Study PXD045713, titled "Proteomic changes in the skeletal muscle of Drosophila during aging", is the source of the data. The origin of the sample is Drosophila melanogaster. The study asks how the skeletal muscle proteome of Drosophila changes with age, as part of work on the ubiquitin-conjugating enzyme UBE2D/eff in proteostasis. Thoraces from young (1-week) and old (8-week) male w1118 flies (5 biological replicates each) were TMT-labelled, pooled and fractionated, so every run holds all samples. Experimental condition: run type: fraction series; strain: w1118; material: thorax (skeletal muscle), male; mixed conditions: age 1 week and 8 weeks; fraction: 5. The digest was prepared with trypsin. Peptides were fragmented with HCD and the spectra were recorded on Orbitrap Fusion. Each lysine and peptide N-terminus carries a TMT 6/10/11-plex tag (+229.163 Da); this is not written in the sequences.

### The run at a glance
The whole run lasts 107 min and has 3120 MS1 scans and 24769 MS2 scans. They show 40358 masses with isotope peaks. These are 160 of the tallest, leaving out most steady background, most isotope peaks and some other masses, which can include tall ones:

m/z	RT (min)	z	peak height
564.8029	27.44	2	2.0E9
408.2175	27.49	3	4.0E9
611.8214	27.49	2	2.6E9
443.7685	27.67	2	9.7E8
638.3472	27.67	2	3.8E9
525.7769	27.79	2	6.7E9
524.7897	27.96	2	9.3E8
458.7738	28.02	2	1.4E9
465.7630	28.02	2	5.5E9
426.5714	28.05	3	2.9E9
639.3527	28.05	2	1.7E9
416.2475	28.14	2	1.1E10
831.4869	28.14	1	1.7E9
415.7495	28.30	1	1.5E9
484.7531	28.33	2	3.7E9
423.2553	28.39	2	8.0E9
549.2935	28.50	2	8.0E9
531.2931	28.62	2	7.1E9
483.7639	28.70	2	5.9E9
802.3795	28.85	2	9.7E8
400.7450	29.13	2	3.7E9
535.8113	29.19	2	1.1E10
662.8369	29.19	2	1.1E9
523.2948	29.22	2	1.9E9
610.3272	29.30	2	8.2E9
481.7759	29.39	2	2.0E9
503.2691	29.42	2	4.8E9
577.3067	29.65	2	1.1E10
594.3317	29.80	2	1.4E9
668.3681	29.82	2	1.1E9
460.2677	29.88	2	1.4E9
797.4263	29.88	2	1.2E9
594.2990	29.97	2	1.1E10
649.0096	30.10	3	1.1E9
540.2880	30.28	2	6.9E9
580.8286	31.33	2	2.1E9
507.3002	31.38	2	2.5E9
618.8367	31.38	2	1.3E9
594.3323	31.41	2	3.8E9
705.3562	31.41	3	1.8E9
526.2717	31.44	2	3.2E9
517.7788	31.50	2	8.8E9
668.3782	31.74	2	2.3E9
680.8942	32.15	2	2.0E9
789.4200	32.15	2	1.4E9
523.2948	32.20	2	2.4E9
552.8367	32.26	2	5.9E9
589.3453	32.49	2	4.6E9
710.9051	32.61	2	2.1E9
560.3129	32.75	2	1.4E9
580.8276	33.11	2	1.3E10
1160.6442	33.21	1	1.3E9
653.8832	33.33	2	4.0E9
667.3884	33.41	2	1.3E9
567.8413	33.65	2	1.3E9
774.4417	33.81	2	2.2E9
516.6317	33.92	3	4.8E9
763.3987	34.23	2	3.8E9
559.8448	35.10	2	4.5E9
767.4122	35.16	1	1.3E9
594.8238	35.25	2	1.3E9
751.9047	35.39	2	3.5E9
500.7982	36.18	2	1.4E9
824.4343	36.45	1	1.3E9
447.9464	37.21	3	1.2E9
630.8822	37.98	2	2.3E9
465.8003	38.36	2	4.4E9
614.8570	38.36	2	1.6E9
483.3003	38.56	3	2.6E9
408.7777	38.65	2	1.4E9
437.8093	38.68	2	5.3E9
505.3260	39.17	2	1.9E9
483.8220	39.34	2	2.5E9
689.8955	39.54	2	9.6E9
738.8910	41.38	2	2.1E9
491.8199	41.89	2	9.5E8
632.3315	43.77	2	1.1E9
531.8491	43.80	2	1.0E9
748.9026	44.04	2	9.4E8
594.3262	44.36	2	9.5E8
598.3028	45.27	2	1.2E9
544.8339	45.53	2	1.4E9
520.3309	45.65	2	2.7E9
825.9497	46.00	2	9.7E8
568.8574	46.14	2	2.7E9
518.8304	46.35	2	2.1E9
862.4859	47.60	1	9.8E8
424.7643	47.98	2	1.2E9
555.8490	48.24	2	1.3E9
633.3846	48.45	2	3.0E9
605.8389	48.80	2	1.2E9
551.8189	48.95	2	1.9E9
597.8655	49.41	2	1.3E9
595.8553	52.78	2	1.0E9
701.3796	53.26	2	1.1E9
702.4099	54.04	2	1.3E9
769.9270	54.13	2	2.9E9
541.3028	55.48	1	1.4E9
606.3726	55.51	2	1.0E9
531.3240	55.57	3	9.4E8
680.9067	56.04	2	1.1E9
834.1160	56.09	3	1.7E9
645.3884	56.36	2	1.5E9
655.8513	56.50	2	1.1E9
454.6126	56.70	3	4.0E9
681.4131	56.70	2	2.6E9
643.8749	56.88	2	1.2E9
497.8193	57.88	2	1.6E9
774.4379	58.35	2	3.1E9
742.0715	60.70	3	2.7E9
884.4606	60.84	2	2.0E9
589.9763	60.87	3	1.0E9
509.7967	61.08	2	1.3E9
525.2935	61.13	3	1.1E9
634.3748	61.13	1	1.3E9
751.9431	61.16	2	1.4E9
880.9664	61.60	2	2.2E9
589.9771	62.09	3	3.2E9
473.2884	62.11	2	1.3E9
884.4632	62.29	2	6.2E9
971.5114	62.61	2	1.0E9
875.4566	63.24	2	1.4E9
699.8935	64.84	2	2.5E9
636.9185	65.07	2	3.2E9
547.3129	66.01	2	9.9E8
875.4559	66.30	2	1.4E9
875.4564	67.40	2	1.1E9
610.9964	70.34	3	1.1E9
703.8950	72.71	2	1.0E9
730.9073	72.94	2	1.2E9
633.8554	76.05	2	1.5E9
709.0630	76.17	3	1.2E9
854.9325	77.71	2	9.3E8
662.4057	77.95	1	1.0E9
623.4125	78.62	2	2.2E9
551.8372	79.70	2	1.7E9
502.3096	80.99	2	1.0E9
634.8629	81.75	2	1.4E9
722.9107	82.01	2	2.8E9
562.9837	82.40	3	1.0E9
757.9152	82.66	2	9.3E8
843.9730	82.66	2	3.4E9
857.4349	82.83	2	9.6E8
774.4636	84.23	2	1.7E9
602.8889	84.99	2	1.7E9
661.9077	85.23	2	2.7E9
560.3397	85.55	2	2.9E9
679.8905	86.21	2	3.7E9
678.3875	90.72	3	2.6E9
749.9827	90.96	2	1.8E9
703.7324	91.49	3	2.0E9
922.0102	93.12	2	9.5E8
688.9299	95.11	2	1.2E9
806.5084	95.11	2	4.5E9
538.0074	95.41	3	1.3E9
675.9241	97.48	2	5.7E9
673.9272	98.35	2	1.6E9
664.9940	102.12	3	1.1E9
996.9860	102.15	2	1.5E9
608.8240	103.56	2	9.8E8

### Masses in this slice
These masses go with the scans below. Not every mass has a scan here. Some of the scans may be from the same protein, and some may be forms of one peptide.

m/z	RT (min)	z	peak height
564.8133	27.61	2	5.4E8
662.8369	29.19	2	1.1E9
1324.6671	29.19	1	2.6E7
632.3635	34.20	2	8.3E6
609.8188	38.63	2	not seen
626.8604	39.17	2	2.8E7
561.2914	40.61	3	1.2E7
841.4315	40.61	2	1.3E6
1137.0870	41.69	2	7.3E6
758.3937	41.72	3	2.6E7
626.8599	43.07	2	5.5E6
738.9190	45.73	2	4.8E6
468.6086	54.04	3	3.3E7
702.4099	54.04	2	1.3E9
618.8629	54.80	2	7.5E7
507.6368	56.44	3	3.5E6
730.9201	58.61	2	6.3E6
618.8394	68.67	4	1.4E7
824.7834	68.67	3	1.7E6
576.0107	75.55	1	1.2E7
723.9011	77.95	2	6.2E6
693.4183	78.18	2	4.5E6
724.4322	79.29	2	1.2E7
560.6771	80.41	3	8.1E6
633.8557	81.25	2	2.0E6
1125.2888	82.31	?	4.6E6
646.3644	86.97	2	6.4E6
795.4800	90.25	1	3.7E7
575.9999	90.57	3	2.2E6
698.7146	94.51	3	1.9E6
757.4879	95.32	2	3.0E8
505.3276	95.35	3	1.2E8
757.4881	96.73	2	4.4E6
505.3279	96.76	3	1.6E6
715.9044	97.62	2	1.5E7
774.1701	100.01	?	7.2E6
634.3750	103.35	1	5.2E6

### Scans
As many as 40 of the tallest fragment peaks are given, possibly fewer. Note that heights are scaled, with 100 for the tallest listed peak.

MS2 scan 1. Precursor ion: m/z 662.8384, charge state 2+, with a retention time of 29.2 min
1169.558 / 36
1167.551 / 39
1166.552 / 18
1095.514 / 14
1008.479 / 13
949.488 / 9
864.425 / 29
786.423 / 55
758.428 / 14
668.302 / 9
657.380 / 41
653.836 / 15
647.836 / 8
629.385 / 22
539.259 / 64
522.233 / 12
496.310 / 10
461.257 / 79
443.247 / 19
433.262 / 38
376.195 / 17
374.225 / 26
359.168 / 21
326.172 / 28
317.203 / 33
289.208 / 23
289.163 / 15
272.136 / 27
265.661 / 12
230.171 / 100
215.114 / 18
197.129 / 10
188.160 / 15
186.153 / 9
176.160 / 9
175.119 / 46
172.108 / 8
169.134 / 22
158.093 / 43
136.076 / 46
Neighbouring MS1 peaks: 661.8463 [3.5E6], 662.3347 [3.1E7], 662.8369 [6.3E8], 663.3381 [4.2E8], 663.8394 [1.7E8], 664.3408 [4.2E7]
Candidate: SGSPVEYSGGR, 99%
Fragment ions: Y immonium (136.076); y1-NH3 (158.093); internal PV-CO (169.134); y1 (175.119); internal PV (197.129); y2-NH3 (215.114); intact tag (230.171); y3-NH3 (272.136); y3 (289.163); a1 (289.208); b1 (317.203); internal PVE (326.172); y4-NH3 (359.168); b2 (374.225); y4 (376.195); a3 (433.262); b3-H2O (443.247); b3 (461.257); y5-NH3 (522.233); y5 (539.259); a5 (629.385); prec-H2O^2 (653.836); b5 (657.380); y6 (668.302); a6 (758.428); b6 (786.423); y8 (864.425); b7 (949.488); y10 (1008.479)

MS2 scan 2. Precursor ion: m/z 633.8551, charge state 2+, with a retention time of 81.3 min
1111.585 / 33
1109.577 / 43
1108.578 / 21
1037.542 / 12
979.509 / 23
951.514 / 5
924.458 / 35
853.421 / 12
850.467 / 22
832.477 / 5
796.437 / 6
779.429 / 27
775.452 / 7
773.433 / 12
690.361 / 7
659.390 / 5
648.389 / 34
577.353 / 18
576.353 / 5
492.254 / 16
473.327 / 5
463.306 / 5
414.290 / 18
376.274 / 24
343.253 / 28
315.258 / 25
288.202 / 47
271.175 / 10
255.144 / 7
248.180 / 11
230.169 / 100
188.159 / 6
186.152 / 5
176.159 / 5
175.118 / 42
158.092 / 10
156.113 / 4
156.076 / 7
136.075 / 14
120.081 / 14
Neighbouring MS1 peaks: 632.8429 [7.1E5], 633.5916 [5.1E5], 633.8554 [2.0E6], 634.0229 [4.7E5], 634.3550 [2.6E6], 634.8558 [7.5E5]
Candidate: IAYAMAELR, 99%
Fragment ions: Y immonium (136.075); y1-NH3 (158.092); y1 (175.118); intact tag (230.169); y2-NH3 (271.175); y2 (288.202); a1 (315.258); b1 (343.253); b2 (414.290); b3 (577.353); b4 (648.389); y6 (690.361); b5 (779.429); b6 (850.467); y7 (853.421); y8 (924.458); a7 (951.514); b7 (979.509)

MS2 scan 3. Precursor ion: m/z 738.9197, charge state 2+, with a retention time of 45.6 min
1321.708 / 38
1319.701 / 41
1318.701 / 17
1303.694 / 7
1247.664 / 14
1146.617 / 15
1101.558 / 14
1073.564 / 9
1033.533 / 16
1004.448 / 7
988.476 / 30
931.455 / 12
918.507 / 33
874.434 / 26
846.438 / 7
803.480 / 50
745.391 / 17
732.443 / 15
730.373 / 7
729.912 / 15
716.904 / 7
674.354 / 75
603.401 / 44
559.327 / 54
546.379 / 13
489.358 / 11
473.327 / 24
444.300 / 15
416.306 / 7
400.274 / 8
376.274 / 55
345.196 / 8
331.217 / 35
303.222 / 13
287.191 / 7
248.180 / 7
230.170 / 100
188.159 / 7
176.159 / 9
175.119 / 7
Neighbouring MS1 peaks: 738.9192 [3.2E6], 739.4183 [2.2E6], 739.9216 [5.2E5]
Candidate: TLDDAEGGIK, 99%
Fragment ions: intact tag (230.170); a1 (303.222); b1 (331.217); y1 (376.274); a2 (416.306); b2 (444.300); y2 (489.358); y3 (546.379); b3 (559.327); y4 (603.401); b4 (674.354); prec-H2O^2 (729.912); y5 (732.443); b5 (745.391); y6 (803.480); a6 (846.438); b6 (874.434); y7 (918.507); b7 (931.455); b8 (988.476); y8 (1033.533); a9 (1073.564); b9 (1101.558); y9 (1146.617)

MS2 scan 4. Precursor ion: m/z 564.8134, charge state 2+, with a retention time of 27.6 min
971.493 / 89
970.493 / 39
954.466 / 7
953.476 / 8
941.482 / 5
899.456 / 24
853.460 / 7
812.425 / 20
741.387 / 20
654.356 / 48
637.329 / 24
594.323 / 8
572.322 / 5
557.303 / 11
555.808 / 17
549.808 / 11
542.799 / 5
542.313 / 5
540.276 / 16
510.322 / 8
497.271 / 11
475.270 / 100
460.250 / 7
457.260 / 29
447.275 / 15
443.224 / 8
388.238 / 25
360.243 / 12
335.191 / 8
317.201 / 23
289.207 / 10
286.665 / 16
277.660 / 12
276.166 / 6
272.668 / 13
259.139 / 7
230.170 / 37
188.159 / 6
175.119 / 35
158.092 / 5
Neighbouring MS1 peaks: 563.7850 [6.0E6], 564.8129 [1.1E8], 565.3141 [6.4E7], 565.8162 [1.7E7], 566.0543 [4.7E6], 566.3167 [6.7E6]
Candidate: SASPPPSTR, 99%
Fragment ions: y1-NH3 (158.092); y1 (175.119); intact tag (230.170); y2-NH3 (259.139); y2 (276.166); a1 (289.207); b1 (317.201); a2 (360.243); b2 (388.238); y4-NH3 (443.224); a3 (447.275); b3-H2O (457.260); y4 (460.250); b3 (475.270); y5-NH3 (540.276); prec-H2O^2 (555.808); y5 (557.303); b4 (572.322); y6-NH3 (637.329); y6 (654.356); y7 (741.387); y8 (812.425); b7 (853.460)

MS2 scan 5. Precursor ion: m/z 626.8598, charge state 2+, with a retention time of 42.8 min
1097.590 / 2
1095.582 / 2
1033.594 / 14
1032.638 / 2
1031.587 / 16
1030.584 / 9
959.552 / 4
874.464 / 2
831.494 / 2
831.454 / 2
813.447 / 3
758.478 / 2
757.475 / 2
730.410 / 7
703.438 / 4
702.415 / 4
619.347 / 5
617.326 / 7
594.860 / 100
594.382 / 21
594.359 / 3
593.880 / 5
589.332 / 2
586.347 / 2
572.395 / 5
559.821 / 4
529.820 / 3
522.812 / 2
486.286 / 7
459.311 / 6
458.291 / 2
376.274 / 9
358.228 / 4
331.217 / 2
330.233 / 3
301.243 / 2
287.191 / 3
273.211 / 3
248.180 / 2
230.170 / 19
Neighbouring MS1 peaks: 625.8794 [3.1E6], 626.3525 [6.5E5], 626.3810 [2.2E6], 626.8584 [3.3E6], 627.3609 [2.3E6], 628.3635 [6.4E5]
Candidate: GAQMLM[+15.9949]K, 90%
Fragment ions: intact tag (230.170); b1 (287.191); a2 (330.233); b2 (358.228); y1 (376.274); a3 (458.291); y2-CH4SO (459.311); b3 (486.286); y3-CH4SO (572.395); a4 (589.332); prec-CH4SO^2 (594.860); b4 (617.326); a5 (702.415); y4-CH4SO (703.438); b5 (730.410); b6-CH4SO (813.447); y5-CH4SO (831.494)

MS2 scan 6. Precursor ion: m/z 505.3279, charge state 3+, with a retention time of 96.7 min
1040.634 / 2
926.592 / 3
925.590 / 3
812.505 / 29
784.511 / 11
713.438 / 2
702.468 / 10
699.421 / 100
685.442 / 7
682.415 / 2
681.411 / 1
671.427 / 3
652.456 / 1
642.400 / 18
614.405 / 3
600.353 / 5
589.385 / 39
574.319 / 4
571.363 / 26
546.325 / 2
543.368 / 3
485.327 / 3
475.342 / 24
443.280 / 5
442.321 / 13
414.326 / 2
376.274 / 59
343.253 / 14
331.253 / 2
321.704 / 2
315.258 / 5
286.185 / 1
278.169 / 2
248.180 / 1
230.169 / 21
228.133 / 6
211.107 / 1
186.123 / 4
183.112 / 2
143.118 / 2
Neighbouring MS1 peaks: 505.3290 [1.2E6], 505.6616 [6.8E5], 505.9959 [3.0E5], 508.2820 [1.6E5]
Candidate: LVEAGILNVK, 99%
Fragment ions: internal LN (228.133); intact tag (230.169); a1 (315.258); b1 (343.253); y1 (376.274); a2 (414.326); b2 (442.321); y2 (475.342); a3 (543.368); b3 (571.363); y3 (589.385); a4 (614.405); b4 (642.400); a5 (671.427); b5-H2O (681.411); y4-NH3 (685.442); b5 (699.421); y4 (702.468); a6 (784.511); b6 (812.505); b7 (925.590); y7-NH3 (926.592)

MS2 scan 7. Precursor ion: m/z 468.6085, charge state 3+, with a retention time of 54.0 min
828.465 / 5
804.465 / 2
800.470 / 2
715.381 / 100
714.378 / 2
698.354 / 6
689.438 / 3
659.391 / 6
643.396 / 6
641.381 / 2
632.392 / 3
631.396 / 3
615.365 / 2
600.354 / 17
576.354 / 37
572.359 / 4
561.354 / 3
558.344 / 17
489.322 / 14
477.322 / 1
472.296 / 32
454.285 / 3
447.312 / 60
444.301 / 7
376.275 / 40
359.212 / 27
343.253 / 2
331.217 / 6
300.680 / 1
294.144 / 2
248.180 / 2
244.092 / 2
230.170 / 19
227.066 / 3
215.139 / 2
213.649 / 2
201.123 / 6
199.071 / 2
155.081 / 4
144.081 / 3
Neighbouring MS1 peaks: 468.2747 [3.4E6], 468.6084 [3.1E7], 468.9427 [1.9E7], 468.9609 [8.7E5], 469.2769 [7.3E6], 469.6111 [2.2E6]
Candidate: ELQDLEAK, 99%
Fragment ions: intact tag (230.170); internal QD (244.092); a1 (331.217); b1 (359.212); y1 (376.275); a2 (444.301); y2 (447.312); b2-H2O (454.285); b2 (472.296); y3-H2O (558.344); a3 (572.359); y3 (576.354); b3 (600.354); y4 (689.438); b4-NH3 (698.354); b4 (715.381); a5 (800.470); y5 (804.465); b5 (828.465)

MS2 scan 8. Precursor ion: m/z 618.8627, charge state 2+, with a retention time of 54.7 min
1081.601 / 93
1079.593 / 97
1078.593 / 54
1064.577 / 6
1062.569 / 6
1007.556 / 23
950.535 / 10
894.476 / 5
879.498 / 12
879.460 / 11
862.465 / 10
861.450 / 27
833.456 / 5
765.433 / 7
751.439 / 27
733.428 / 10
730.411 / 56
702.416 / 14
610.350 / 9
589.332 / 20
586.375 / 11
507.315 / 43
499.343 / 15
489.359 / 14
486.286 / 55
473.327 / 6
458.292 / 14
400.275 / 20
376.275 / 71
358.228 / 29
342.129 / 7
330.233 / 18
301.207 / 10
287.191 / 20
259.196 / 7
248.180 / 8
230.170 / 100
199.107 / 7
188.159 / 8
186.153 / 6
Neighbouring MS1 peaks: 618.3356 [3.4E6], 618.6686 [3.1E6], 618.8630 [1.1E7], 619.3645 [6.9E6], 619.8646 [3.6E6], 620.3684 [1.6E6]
Against scan 5, the neutral mass is about 15.99 Da lighter. The peaks in common include that scan's b1, b2, b3, b5 and y1.
Candidate: GAQMLMK, 95%
Fragment ions: intact tag (230.170); a1 (259.196); b1 (287.191); a2 (330.233); b2 (358.228); y1 (376.275); a3 (458.292); b3 (486.286); y2 (507.315); prec-NH3^2 (610.350); a5 (702.416); b5 (730.411); y4-H2O (733.428); y4 (751.439); a6 (833.456); b6 (861.450); y5-NH3 (862.465); y5 (879.498); y6 (950.535)

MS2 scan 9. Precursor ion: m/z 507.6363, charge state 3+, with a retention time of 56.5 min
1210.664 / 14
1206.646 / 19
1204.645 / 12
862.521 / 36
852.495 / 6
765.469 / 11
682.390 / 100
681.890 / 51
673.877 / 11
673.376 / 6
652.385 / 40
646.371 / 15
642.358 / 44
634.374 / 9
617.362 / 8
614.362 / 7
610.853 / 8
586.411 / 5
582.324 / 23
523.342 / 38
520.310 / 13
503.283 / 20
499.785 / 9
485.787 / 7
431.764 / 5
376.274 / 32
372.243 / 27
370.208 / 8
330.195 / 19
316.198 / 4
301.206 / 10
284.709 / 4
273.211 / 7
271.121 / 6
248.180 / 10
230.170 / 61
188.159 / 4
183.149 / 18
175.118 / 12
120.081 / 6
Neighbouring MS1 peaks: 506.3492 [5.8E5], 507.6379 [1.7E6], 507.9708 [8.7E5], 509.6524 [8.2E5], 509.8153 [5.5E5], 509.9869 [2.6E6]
Candidate: AAMRPIEFK, 99%
Fragment ions: F immonium (120.081); intact tag (230.170); a1 (273.211); b1 (301.206); b4^2 (330.195); b5-NH3^2 (370.208); b2 (372.243); y1 (376.274); y5^2 (431.764); b7^2 (499.785); b3 (503.283); y2 (523.342); y8^2 (610.853); y3-H2O (634.374); b4-NH3 (642.358); y3 (652.385); y4 (765.469); b6-NH3 (852.495); y5 (862.521)

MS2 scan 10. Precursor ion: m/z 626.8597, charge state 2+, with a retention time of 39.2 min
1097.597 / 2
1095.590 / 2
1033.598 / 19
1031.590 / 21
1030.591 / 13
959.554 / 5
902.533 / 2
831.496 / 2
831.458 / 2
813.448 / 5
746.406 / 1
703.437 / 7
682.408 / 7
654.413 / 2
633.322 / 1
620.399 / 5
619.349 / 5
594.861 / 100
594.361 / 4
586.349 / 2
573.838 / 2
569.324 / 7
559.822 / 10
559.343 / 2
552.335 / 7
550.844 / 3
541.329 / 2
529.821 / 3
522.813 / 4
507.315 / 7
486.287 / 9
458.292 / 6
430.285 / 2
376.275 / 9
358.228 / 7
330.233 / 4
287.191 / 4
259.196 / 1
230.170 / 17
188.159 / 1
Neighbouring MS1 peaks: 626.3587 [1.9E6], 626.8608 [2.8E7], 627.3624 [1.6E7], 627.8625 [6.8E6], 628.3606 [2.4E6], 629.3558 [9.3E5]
Same precursor as scan 5, but 4 min earlier. A modification may sit on another residue here, which would move the fragments between the two sites. The peaks in common include scan 5's b1, b2, b3 and y1.
Candidate: GAQM[+15.9949]LMK, 99%
Fragment ions: intact tag (230.170); a1 (259.196); b1 (287.191); a2 (330.233); b2 (358.228); y1 (376.275); a3 (458.292); b3 (486.287); y2 (507.315); b4-CH4SO (569.324); prec-CH4SO^2 (594.861); y3 (620.399); b4 (633.322); b5-CH4SO (682.408); y4-CH4SO (703.437); b5 (746.406); b6-CH4SO (813.448); y5-CH4SO (831.496); y6-CH4SO (902.533)

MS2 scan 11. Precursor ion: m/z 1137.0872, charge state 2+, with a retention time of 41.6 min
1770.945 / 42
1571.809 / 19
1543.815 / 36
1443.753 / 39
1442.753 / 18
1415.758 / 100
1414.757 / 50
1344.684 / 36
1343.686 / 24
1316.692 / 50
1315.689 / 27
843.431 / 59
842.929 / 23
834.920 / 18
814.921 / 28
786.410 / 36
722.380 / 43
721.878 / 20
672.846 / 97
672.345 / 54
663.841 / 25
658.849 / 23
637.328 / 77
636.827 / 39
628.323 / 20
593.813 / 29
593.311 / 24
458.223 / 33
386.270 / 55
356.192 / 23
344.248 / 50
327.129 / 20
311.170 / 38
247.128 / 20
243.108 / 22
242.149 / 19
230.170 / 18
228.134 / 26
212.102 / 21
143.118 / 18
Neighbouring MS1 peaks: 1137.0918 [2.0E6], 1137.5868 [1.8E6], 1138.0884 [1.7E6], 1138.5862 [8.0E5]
Candidate: RPQQSSASNSAVQGGIQTDI, 90%
Fragment ions: internal GGI (228.134); intact tag (230.170); internal QGG (243.108); y2 (247.128); internal AVQG (356.192); b1 (386.270); y4-H2O (458.223); y6-H2O (628.323); b10^2 (636.827); b11^2 (672.345); b12^2 (721.878); b15^2 (842.929); a11 (1315.689); b11 (1343.686); b11 13C (1344.684); a12 (1414.757); b12 (1442.753)

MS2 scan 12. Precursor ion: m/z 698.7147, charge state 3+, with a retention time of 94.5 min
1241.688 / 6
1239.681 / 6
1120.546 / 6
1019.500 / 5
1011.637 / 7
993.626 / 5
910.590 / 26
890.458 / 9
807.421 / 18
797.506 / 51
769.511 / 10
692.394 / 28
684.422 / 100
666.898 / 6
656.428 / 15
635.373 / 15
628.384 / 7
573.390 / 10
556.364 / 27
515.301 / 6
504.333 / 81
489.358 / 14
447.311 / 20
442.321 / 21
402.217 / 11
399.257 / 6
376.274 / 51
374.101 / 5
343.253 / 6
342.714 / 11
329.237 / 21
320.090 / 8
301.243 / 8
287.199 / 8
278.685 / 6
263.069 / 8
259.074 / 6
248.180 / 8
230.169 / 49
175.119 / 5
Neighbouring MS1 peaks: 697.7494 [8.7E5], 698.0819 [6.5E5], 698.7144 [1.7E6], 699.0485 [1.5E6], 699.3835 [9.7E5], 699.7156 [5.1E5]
Candidate: VINQILTEM[+15.9949]DGMGAK, 99%
Fragment ions: intact tag (230.169); internal M[+15.9949]D (263.069); a1 (301.243); internal M[+15.9949]DG (320.090); b1 (329.237); y1 (376.274); b2 (442.321); y2 (447.311); y3 (504.333); b3 (556.364); y4 (635.373); a4 (656.428); b4 (684.422); y5 (692.394); a5 (769.511); b5 (797.506); y6 (807.421); y7-CH4SO (890.458); b6 (910.590); b7-H2O (993.626); b7 (1011.637); y8-CH4SO (1019.500); y9-CH4SO (1120.546)

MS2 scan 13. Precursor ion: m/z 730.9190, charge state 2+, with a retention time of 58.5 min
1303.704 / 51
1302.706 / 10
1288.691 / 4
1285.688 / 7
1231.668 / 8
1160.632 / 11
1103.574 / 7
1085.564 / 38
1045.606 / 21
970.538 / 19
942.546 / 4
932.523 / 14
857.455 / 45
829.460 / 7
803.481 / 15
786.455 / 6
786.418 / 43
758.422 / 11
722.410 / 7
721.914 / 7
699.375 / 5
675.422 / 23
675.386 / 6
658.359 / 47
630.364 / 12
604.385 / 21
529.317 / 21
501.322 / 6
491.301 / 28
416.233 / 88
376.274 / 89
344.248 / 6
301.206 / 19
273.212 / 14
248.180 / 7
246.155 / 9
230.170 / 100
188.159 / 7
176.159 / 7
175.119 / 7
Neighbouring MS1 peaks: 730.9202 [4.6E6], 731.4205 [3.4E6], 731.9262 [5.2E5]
Candidate: ADLEQAIDK, 99%
Fragment ions: intact tag (230.170); a1 (273.212); b1 (301.206); y1 (376.274); b2 (416.233); y2 (491.301); a3 (501.322); b3 (529.317); y3 (604.385); a4 (630.364); b4 (658.359); y4 (675.422); prec-H2O^2 (721.914); prec-NH3^2 (722.410); a5 (758.422); b5 (786.418); y5-NH3 (786.455); y5 (803.481); a6 (829.460); b6 (857.455); y6 (932.523); a7 (942.546); b7 (970.538); y7 (1045.606); b8 (1085.564); y8 (1160.632)

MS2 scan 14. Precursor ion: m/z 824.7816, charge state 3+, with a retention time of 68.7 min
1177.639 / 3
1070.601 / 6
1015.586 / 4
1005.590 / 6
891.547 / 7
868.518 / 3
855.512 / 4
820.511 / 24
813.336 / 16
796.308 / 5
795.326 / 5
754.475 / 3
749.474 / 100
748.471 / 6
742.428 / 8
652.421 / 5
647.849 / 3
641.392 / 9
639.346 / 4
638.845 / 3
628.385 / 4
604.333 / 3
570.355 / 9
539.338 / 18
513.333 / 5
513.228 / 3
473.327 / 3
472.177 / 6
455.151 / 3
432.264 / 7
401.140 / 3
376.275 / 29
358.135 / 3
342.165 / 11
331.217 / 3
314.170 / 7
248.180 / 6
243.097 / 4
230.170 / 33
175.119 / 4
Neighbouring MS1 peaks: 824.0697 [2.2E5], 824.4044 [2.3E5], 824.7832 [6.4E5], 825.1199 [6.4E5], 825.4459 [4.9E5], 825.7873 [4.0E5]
Candidate: TTPVNLTNHSYFNLAGHK, 99%
Fragment ions: intact tag (230.170); b1 (331.217); y1 (376.275); b2 (432.264); y2 (513.333); y3 (570.355); b9^2 (604.333); b4 (628.385); b10-H2O^2 (638.845); internal PVNLTN (639.346); y4 (641.392); b10^2 (647.849); b5 (742.428); y5 (754.475); b6 (855.512); y6 (868.518); y7 (1015.586); b8 (1070.601)

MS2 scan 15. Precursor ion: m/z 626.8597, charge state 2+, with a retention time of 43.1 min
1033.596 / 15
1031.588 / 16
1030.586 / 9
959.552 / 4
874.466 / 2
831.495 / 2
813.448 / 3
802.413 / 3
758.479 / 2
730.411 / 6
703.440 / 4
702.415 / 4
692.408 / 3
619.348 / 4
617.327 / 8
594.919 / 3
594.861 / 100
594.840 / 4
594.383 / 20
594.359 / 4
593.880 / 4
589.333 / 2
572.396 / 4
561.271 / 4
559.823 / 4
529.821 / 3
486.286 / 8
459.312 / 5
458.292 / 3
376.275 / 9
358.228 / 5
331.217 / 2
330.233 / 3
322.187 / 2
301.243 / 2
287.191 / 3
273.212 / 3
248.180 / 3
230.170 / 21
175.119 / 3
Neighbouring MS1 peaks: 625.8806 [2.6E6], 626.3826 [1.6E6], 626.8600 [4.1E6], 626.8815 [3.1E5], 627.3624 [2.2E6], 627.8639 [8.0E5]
The same precursor as scan 10, but 4 min later. A modification may sit on another residue here, which would move the fragments between the two sites. Recurring here: scan 10's b1, b2, b3 and y1.
Candidate: GAQMLM[+15.9949]K, 90%
Fragment ions: intact tag (230.170); b1 (287.191); a2 (330.233); b2 (358.228); y1 (376.275); a3 (458.292); y2-CH4SO (459.312); b3 (486.286); y3-CH4SO (572.396); a4 (589.333); prec-CH4SO^2 (594.861); b4 (617.327); a5 (702.415); y4-CH4SO (703.440); b5 (730.411); b6-CH4SO (813.448); y5-CH4SO (831.495)

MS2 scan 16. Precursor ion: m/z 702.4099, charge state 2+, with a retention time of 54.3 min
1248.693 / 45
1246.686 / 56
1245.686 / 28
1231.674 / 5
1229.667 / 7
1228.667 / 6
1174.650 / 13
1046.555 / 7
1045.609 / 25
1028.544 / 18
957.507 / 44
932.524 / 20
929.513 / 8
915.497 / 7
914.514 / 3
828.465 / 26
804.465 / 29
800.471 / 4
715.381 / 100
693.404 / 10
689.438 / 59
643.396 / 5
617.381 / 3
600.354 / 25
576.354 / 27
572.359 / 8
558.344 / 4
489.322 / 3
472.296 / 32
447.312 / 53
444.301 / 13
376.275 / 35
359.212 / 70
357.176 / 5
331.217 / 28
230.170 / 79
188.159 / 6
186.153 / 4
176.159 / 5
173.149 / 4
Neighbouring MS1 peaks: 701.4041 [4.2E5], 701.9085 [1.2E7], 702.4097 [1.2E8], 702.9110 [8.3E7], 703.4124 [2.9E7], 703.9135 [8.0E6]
The same neutral mass as scan 7, in a different charge state and at about the same time. Shared peaks include scan 7's b3, b4, b5, y1, y2, y3, y4 and y5.
Candidate: ELQDLEAK, 99%
Fragment ions: intact tag (230.170); a1 (331.217); internal LQD (357.176); b1 (359.212); y1 (376.275); a2 (444.301); y2 (447.312); b2 (472.296); y3-H2O (558.344); a3 (572.359); y3 (576.354); b3 (600.354); y4 (689.438); prec-H2O^2 (693.404); b4 (715.381); a5 (800.471); y5 (804.465); b5 (828.465); y6-H2O (914.514); y6-NH3 (915.497); a6 (929.513); y6 (932.524); b6 (957.507); b7 (1028.544); y7 (1045.609)

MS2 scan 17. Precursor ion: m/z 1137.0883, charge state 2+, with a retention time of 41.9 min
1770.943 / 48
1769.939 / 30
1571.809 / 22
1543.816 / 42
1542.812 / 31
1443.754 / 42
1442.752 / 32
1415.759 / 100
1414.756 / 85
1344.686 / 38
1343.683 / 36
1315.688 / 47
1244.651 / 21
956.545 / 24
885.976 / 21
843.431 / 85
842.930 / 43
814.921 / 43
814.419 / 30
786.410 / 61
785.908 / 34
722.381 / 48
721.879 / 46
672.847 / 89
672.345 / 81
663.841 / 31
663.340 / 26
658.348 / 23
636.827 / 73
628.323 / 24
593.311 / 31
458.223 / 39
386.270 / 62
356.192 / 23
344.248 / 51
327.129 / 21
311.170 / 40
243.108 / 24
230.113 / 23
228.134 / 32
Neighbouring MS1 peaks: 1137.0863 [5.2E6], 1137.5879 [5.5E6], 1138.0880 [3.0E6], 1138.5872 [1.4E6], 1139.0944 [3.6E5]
The same precursor as scan 11 and at about the same time. The peaks in common include scan 11's b1, b10^2, b11, b11^2, b12, b12^2 and b15^2.
Candidate: RPQQSSASNSAVQGGIQTDI, 90%
Fragment ions: internal GGI (228.134); internal QGG (243.108); internal AVQG (356.192); b1 (386.270); y4-H2O (458.223); y6-H2O (628.323); b10^2 (636.827); b11-H2O^2 (663.340); b11-H2O^2 13C (663.841); b11^2 (672.345); b11^2 13C (672.847); b12^2 (721.879); b12^2 13C (722.381); b13^2 (785.908); b13^2 13C (786.410); b14^2 (814.419); b14^2 13C (814.921); b15^2 (842.930); b15^2 13C (843.431); a11 (1315.688); b11 (1343.683); b11 13C (1344.686); a12 (1414.756); a12 13C (1415.759); b12 (1442.752); b12 13C (1443.754)

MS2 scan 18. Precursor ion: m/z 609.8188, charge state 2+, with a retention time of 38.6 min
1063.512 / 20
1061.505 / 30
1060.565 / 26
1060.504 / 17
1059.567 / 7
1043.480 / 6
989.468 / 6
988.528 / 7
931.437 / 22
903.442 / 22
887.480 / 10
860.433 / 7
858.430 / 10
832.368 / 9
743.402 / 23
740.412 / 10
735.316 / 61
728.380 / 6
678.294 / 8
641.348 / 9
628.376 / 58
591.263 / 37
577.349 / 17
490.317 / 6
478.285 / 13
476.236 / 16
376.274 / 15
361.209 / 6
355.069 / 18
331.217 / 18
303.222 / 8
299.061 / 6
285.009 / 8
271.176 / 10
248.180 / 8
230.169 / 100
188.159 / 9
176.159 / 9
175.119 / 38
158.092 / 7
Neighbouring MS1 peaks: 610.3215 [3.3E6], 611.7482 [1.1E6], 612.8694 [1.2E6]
Candidate: MDDSGPVIR, 99%
Fragment ions: y1-NH3 (158.092); y1 (175.119); intact tag (230.169); y5^2 (271.176); b1 (361.209); b2 (476.236); b3 (591.263); y6 (628.376); b4 (678.294); b5 (735.316); y7 (743.402); b6 (832.368); y8 (858.430); a7 (903.442); b7 (931.437)

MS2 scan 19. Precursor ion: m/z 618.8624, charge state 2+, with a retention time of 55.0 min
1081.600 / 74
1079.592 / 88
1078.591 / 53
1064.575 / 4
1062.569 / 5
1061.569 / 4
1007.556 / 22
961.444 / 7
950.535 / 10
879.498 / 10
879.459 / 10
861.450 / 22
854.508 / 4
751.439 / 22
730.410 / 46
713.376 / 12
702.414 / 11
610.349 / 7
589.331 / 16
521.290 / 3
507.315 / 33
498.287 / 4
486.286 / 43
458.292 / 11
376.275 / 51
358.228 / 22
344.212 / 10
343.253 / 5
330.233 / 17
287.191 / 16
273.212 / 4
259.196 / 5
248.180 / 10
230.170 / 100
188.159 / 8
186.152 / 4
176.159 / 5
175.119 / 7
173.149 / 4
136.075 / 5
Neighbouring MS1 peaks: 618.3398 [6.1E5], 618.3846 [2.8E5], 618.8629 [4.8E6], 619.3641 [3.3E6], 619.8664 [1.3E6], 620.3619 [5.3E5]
Same precursor as scan 8 and at about the same time. Shared peaks include scan 8's b3, b5, b6, y1, y2, y4, y5 and y6.
Candidate: GAQMLMK, 95%
Fragment ions: intact tag (230.170); a1 (259.196); b1 (287.191); a2 (330.233); b2 (358.228); y1 (376.275); a3 (458.292); b3 (486.286); y2 (507.315); prec-NH3^2 (610.349); a5 (702.414); b5-NH3 (713.376); b5 (730.410); y4 (751.439); b6 (861.450); y5 (879.498); y6 (950.535)

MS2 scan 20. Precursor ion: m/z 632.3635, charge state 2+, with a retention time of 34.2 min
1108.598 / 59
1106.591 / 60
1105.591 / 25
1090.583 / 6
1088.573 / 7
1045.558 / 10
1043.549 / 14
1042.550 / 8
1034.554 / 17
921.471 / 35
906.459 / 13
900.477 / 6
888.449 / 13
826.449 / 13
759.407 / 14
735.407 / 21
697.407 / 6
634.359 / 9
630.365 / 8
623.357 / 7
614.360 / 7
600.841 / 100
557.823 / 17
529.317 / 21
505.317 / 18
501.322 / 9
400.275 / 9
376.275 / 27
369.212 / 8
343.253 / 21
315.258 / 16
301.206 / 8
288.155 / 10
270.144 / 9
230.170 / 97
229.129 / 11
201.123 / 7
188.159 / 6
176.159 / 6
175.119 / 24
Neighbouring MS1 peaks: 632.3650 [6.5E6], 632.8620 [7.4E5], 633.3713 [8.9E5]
Candidate: LGETEEK, 99%
Fragment ions: intact tag (230.170); a1 (315.258); b1 (343.253); y1 (376.275); b2 (400.275); a3 (501.322); y2 (505.317); b3 (529.317); prec-H2O^2 (623.357); b4 (630.365); y3 (634.359); y4 (735.407); b5 (759.407); b6 (888.449); y6 (921.471)

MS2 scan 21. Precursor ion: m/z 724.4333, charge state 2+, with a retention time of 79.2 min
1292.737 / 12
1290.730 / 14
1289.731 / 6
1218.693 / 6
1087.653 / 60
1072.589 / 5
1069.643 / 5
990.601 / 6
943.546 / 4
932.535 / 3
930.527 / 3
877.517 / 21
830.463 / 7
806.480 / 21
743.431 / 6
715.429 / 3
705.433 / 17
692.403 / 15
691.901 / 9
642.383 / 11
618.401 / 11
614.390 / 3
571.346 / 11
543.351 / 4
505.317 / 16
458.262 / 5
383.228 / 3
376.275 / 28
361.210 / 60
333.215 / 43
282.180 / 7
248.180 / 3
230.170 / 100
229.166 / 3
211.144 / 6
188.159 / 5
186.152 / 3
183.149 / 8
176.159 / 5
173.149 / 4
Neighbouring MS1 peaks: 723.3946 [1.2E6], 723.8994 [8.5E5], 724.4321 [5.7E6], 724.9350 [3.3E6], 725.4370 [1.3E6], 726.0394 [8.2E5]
Candidate: MPLATSLEK, 99%
Fragment ions: internal PL-CO (183.149); internal PL (211.144); intact tag (230.170); internal PLA (282.180); a1 (333.215); b1 (361.210); y1 (376.275); internal PLAT (383.228); b2 (458.262); y2 (505.317); a3 (543.351); b3 (571.346); a4 (614.390); y3 (618.401); b4 (642.383); y4 (705.433); prec-H2O^2 (715.429); b5 (743.431); y5 (806.480); b6 (830.463); y6 (877.517); b7 (943.546); y7 (990.601); y8-H2O (1069.643); b8 (1072.589); y8 (1087.653)

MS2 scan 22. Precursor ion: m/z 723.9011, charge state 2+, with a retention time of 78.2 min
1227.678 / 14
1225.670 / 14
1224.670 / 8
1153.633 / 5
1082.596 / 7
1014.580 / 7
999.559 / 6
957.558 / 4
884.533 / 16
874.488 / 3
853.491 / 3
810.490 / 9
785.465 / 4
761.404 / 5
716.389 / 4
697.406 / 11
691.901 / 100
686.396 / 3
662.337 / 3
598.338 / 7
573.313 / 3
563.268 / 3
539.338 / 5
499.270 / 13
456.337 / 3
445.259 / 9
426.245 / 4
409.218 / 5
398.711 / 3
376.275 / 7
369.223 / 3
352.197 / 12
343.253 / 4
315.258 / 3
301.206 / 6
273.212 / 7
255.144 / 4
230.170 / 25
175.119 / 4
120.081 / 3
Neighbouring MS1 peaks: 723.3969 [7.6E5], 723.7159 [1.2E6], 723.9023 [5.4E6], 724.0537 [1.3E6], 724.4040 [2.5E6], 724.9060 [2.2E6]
Candidate: AM[+15.9949]DVVLFGPPR, 99%
Fragment ions: F immonium (120.081); y1 (175.119); intact tag (230.170); y2-NH3 (255.144); a1 (273.212); b1 (301.206); y3-NH3 (352.197); y3 (369.223); y4-NH3 (409.218); y4 (426.245); b3-CH4SO (499.270); b3 (563.268); y5 (573.313); b4-CH4SO (598.338); b4 (662.337); y6 (686.396); prec-CH4SO^2 (691.901); b5-CH4SO (697.406); b5 (761.404); y7 (785.465); b6-CH4SO (810.490); b6 (874.488); y8 (884.533); b7-CH4SO (957.558); y9 (999.559); b8-CH4SO (1014.580); y10-CH4SO (1082.596)

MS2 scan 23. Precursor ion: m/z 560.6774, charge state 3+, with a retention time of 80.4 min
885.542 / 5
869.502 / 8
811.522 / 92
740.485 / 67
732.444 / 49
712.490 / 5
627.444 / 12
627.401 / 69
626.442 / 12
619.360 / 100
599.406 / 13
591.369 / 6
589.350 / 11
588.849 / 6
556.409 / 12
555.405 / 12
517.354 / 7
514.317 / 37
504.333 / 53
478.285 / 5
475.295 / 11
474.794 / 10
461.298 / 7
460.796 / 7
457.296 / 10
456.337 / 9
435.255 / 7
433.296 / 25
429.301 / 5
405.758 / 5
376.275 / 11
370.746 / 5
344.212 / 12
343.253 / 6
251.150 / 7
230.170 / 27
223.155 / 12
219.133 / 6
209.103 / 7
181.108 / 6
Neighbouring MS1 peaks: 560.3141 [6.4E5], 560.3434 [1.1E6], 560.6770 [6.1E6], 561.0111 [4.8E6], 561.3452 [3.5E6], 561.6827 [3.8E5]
Candidate: NIGILAHIDAGK, 99%
Fragment ions: internal AH-CO (181.108); internal AH (209.103); internal HI-CO (223.155); intact tag (230.170); internal HI (251.150); b1 (344.212); y1 (376.275); a2 (429.301); y2 (433.296); y6^2 (435.255); b2 (457.296); b7^2 (474.794); b7^2 13C (475.295); y3 (504.333); b3 (514.317); b9^2 (588.849); a4 (599.406); y4 (619.360); b4 (627.401); a5 (712.490); y5 (732.444); b5 (740.485); b6 (811.522); y6 (869.502)

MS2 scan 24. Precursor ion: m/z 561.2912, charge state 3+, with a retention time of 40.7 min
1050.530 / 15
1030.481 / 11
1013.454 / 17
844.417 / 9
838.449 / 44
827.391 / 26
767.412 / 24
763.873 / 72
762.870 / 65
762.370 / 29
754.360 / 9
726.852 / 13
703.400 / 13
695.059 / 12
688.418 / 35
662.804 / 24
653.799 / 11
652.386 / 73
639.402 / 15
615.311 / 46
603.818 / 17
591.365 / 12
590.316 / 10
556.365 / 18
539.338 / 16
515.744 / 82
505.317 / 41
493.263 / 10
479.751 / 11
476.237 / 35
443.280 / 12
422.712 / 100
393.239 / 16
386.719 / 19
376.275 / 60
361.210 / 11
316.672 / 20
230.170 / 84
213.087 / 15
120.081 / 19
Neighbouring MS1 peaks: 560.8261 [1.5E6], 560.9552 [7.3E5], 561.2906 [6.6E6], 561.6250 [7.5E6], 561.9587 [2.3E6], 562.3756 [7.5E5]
Candidate: MDRPDADFEK, 99%
Fragment ions: F immonium (120.081); internal PD (213.087); intact tag (230.170); b3^2 (316.672); b1 (361.210); y1 (376.275); b5^2 (422.712); b2 (476.237); y2 (505.317); b7^2 (515.744); y8^2 (603.818); b3-NH3 (615.311); y3 (652.386); b9^2 (653.799); y4 (767.412); b5-NH3 (827.391); y5 (838.449); b5 (844.417); b7-NH3 (1013.454); b7 (1030.481); y7 (1050.530)

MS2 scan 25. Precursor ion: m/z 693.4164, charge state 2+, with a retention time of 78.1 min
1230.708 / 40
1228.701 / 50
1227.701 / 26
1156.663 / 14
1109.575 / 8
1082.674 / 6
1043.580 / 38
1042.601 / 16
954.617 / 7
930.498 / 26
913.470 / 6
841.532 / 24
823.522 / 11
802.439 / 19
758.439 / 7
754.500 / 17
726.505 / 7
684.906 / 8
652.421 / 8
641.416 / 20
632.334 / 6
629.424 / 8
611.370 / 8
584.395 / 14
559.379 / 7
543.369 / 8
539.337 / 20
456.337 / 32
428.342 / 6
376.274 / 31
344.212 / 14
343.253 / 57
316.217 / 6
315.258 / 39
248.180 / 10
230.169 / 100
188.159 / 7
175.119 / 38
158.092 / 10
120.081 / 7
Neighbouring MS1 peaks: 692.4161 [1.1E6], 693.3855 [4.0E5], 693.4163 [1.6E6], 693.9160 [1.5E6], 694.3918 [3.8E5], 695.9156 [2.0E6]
Candidate: LIQGLSLQER, 99%
Fragment ions: y1-NH3 (158.092); y1 (175.119); intact tag (230.169); a1 (315.258); b1 (343.253); a2 (428.342); b2 (456.337); b3 (584.395); y5 (632.334); b4 (641.416); prec-NH3^2 (684.906); a5 (726.505); b5 (754.500); y7 (802.439); b6-H2O (823.522); b6 (841.532); y8-NH3 (913.470); y8 (930.498); b7 (954.617); y9 (1043.580); b8 (1082.674)

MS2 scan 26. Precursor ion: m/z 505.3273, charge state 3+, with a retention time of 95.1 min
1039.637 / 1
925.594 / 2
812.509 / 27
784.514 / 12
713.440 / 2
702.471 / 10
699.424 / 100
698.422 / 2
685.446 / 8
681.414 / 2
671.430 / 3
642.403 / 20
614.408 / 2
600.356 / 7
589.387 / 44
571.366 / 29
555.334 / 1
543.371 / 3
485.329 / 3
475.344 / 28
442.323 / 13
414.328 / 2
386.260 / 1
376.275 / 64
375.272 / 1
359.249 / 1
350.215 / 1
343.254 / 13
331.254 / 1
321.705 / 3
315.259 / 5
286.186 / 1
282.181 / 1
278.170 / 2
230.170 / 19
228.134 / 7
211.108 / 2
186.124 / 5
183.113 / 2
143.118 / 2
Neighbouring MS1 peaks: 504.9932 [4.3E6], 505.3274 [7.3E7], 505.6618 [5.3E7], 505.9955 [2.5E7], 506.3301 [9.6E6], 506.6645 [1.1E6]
The same precursor as scan 6, but 2 min earlier. Shared peaks include scan 6's b4, b5, b6, b7, y1, y2, y3 and y4.
Candidate: LVEAGILNVK, 99%
Fragment ions: internal LN (228.134); intact tag (230.170); a1 (315.259); b1 (343.254); y1-NH3 (359.249); y1 (376.275); a2 (414.328); b2 (442.323); y2 (475.344); a3 (543.371); b3 (571.366); y3 (589.387); a4 (614.408); b4 (642.403); a5 (671.430); b5-H2O (681.414); y4-NH3 (685.446); b5 (699.424); y4 (702.471); a6 (784.514); b6 (812.509); b7 (925.594); b8 (1039.637)

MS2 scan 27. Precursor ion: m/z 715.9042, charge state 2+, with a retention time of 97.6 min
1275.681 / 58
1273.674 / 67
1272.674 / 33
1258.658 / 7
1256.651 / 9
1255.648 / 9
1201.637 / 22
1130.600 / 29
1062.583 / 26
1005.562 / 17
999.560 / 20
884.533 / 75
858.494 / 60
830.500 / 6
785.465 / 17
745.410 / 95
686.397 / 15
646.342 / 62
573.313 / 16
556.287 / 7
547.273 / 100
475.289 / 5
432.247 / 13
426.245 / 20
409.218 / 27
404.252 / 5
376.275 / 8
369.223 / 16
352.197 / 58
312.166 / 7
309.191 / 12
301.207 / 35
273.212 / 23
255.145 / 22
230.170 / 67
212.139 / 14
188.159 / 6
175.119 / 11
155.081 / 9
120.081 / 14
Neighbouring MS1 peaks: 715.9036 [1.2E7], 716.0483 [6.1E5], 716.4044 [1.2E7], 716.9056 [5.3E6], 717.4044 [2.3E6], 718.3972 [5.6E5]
Compared with scan 22, the neutral mass is about 15.99 Da lighter. Recurring here: scan 22's y1, y3, y4, y5, y6, y7, y8 and y9. Moved by the same mass: scan 22's b3 to 547.273, b4 to 646.342, b5 to 745.410, b6 to 858.494.
Candidate: AMDVVLFGPPR, 99%
Fragment ions: F immonium (120.081); internal GP (155.081); y1 (175.119); intact tag (230.170); y2-NH3 (255.145); a1 (273.212); b1 (301.207); y3-NH3 (352.197); y3 (369.223); a2 (404.252); y4-NH3 (409.218); y4 (426.245); b2 (432.247); b3 (547.273); y5-NH3 (556.287); y5 (573.313); b4 (646.342); y6 (686.397); b5 (745.410); y7 (785.465); a6 (830.500); b6 (858.494); y8 (884.533); y9 (999.560); b7 (1005.562); b8 (1062.583); y10 (1130.600)

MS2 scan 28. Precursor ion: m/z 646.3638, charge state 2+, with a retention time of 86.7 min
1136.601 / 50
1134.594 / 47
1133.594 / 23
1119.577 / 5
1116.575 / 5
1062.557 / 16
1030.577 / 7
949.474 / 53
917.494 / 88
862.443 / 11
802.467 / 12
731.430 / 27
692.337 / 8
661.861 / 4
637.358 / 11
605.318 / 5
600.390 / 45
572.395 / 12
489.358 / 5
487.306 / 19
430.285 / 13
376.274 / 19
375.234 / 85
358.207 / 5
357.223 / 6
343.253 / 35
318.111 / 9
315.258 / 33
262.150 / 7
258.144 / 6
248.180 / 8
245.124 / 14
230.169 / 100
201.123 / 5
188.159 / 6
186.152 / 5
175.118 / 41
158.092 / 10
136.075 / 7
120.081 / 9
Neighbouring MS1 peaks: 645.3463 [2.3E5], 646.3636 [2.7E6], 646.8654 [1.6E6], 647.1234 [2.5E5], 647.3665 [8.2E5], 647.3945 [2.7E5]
Candidate: ISGIMADLSR, 99%
Fragment ions: y1-NH3 (158.092); y1 (175.118); internal LS (201.123); intact tag (230.169); y2-NH3 (245.124); internal SGI (258.144); y2 (262.150); a1 (315.258); internal MAD (318.111); b1 (343.253); y3-H2O (357.223); y3-NH3 (358.207); y3 (375.234); b2 (430.285); b3 (487.306); a4 (572.395); b4 (600.390); prec-H2O^2 (637.358); y6 (692.337); b5 (731.430); b6 (802.467); y8 (862.443); b7 (917.494); y9 (949.474); b8 (1030.577)

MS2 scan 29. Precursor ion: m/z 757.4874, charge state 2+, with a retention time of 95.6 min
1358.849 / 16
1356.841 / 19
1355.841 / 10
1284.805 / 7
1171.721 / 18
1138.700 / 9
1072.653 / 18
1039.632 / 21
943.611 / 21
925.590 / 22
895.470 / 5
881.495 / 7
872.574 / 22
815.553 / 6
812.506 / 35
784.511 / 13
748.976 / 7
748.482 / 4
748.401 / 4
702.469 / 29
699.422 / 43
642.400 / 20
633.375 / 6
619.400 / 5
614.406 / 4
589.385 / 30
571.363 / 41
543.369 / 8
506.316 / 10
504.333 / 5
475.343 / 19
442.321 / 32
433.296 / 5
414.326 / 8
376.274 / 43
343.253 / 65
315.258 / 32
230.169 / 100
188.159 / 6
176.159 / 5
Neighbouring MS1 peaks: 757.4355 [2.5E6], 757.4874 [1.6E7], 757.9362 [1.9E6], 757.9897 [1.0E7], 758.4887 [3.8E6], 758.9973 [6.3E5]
The same neutral mass as scan 26, in a different charge state. Recurring here: scan 26's b5, b6, b7, b8, y1, y2, y3 and y4.
Candidate: LVEAGILNVK, 99%
Fragment ions: intact tag (230.169); a1 (315.258); b1 (343.253); y1 (376.274); a2 (414.326); b2 (442.321); y2 (475.343); a3 (543.369); b3 (571.363); y3 (589.385); a4 (614.406); b4 (642.400); b5 (699.422); y4 (702.469); prec-H2O^2 (748.482); prec-NH3^2 (748.976); a6 (784.511); b6 (812.506); y5 (815.553); y6 (872.574); b7 (925.590); y7 (943.611); b8 (1039.632); y8 (1072.653); b9 (1138.700); y9 (1171.721)

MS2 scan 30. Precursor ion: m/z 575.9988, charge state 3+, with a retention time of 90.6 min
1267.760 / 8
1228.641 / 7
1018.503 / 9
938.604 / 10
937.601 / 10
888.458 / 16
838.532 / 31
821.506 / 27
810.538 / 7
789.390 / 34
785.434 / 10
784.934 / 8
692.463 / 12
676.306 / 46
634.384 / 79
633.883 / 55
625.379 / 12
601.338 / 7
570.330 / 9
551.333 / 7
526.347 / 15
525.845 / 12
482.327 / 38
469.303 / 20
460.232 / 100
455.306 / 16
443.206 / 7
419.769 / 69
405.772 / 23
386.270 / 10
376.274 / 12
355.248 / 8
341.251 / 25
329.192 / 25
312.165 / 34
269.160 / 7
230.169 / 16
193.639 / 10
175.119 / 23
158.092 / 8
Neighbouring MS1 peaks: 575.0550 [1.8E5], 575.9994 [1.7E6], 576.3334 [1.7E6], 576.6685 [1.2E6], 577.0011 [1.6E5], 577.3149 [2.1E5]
Candidate: RIPLEVLTDMPGR, 99%
Fragment ions: y1-NH3 (158.092); y1 (175.119); b1^2 (193.639); intact tag (230.169); y3-NH3 (312.165); y3 (329.192); b4^2 (355.248); b1 (386.270); b5^2 (419.769); y4-NH3 (443.206); y4 (460.232); b6^2 (469.303); b2-NH3 (482.327); b7^2 (525.845); b7^2 13C (526.347); b9^2 (633.883); b9^2 13C (634.384); y6 (676.306); b4-NH3 (692.463); y7 (789.390); a5 (810.538); b5-NH3 (821.506); b5 (838.532); y8 (888.458); b6 (937.601); b6 13C (938.604)

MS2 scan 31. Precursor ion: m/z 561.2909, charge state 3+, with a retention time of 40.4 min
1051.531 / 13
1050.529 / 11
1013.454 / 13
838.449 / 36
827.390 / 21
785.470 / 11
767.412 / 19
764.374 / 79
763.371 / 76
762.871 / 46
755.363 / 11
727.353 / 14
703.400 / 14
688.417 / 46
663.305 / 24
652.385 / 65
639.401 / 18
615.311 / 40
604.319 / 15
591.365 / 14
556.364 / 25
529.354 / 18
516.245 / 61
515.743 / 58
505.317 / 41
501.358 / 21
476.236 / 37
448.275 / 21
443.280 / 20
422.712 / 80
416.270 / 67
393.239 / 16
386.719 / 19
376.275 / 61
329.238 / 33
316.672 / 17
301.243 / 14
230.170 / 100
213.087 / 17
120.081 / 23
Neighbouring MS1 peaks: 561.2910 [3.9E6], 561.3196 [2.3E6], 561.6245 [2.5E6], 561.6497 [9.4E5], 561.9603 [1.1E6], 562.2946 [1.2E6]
Same precursor as scan 24 and at about the same time. The peaks in common include that scan's b5^2, b7^2, y1, y2, y3, y4, y5 and y7.
Candidate: MDRPDADFEK, 99%
Fragment ions: F immonium (120.081); intact tag (230.170); b3^2 (316.672); y1 (376.275); b5^2 (422.712); b2 (476.236); y2 (505.317); b7^2 (515.743); b7^2 13C (516.245); b3-NH3 (615.311); y3 (652.385); y4 (767.412); b5-NH3 (827.390); y5 (838.449); b7-NH3 (1013.454); y7 (1050.529); y7 13C (1051.531)

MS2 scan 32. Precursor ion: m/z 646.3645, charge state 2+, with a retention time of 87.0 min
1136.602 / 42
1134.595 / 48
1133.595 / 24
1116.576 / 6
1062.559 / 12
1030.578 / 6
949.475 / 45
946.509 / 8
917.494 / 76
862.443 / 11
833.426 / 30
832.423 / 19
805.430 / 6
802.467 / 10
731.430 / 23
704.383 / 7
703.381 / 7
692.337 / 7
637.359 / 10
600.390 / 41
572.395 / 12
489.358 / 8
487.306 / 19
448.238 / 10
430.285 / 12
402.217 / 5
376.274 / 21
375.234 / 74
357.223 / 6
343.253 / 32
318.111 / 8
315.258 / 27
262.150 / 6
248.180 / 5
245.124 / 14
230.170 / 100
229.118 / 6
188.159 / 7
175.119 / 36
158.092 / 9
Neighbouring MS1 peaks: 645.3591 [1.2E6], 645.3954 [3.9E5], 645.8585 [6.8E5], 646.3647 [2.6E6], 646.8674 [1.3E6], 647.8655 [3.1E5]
Same precursor as scan 28 and at about the same time. The peaks in common include scan 28's b7, b8, y1, y2, y3, y6, y8 and y9.
Candidate: ISGIMADLSR, 99%
Fragment ions: y1-NH3 (158.092); y1 (175.119); internal DL (229.118); intact tag (230.170); y2-NH3 (245.124); y2 (262.150); a1 (315.258); internal MAD (318.111); b1 (343.253); y3-H2O (357.223); y3 (375.234); b2 (430.285); b3 (487.306); a4 (572.395); b4 (600.390); prec-H2O^2 (637.359); y6 (692.337); b5 (731.430); b6 (802.467); y8 (862.443); b7 (917.494); y9 (949.475); b8 (1030.578)

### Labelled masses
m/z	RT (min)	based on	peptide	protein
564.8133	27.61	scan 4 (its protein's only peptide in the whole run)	SASPPPSTR	Chchd2 (rests on one peptide)
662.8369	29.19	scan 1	SGSPVEYSGGR	Pdi
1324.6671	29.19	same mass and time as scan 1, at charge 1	SGSPVEYSGGR	Pdi
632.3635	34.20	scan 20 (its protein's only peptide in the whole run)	LGETEEK	Nelf-A (rests on one peptide)
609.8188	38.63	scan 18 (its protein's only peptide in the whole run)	MDDSGPVIR	IntS11 (rests on one peptide)
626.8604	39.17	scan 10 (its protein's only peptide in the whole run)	GAQM[+15.9949]LMK	Vha36-1 (rests on one peptide)
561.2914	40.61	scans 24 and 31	MDRPDADFEK	mRRF2
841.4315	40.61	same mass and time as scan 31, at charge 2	MDRPDADFEK	mRRF2
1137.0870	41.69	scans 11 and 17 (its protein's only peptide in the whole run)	RPQQSSASNSAVQGGIQTDI	kune (rests on one peptide)
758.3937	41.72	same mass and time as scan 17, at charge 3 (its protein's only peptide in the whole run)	RPQQSSASNSAVQGGIQTDI	kune (rests on one peptide)
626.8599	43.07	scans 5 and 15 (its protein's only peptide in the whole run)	GAQMLM[+15.9949]K	Vha36-1 (rests on one peptide)
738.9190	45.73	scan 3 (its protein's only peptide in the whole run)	TLDDAEGGIK	GAPsec (rests on one peptide)
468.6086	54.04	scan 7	ELQDLEAK	Had1
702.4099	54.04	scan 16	ELQDLEAK	Had1
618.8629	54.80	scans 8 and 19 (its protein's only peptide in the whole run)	GAQMLMK	Vha36-1 (rests on one peptide)
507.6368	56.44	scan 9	AAMRPIEFK	TER94
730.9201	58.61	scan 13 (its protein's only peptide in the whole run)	ADLEQAIDK	Qsox2 (rests on one peptide)
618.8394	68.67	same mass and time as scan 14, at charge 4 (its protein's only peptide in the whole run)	TTPVNLTNHSYFNLAGHK	Galactose mutarotase (C5WLR2) (rests on one peptide)
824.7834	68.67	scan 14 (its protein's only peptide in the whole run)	TTPVNLTNHSYFNLAGHK	Galactose mutarotase (C5WLR2) (rests on one peptide)
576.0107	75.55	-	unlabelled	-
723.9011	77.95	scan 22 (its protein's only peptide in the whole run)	AM[+15.9949]DVVLFGPPR	Stim (rests on one peptide)
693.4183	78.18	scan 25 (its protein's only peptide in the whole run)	LIQGLSLQER	Ranbp16 (rests on one peptide)
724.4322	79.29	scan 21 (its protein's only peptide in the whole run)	MPLATSLEK	Coactosin-like protein (Q8MQZ6) (rests on one peptide)
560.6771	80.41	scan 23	NIGILAHIDAGK	mRRF2
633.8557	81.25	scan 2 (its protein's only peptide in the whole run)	IAYAMAELR	qkr54B (rests on one peptide)
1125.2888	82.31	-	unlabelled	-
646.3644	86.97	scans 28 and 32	ISGIMADLSR	mRRF2
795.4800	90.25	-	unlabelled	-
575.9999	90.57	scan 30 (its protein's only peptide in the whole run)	RIPLEVLTDMPGR	SIDL (rests on one peptide)
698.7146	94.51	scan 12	VINQILTEM[+15.9949]DGMGAK	TER94
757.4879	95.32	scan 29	LVEAGILNVK	Had1
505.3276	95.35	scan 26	LVEAGILNVK	Had1
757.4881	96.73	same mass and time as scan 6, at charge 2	LVEAGILNVK	Had1
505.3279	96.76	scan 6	LVEAGILNVK	Had1
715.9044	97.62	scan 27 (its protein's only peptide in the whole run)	AMDVVLFGPPR	Stim (rests on one peptide)
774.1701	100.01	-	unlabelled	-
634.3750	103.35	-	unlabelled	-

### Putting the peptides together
- Scans 6, 7, 16, 26 and 29: 2 peptides of L-gulonate 3-dehydrogenase (Had1, Q9VXI1). These scans cover residues 51-58 and 208-217 of its 315 residues.
- Scans 9 and 12: 2 peptides of Transitional endoplasmic reticulum ATPase TER94 (TER94, Q7KN62). These scans cover residues 153-161 and 597-611 of its 801 residues.
- Scans 23, 24, 28, 31 and 32: 3 peptides of Ribosome-releasing factor 2, mitochondrial (mRRF2, Q9VCX4). These scans cover residues 35-46, 160-169 and 661-670 of its 740 residues.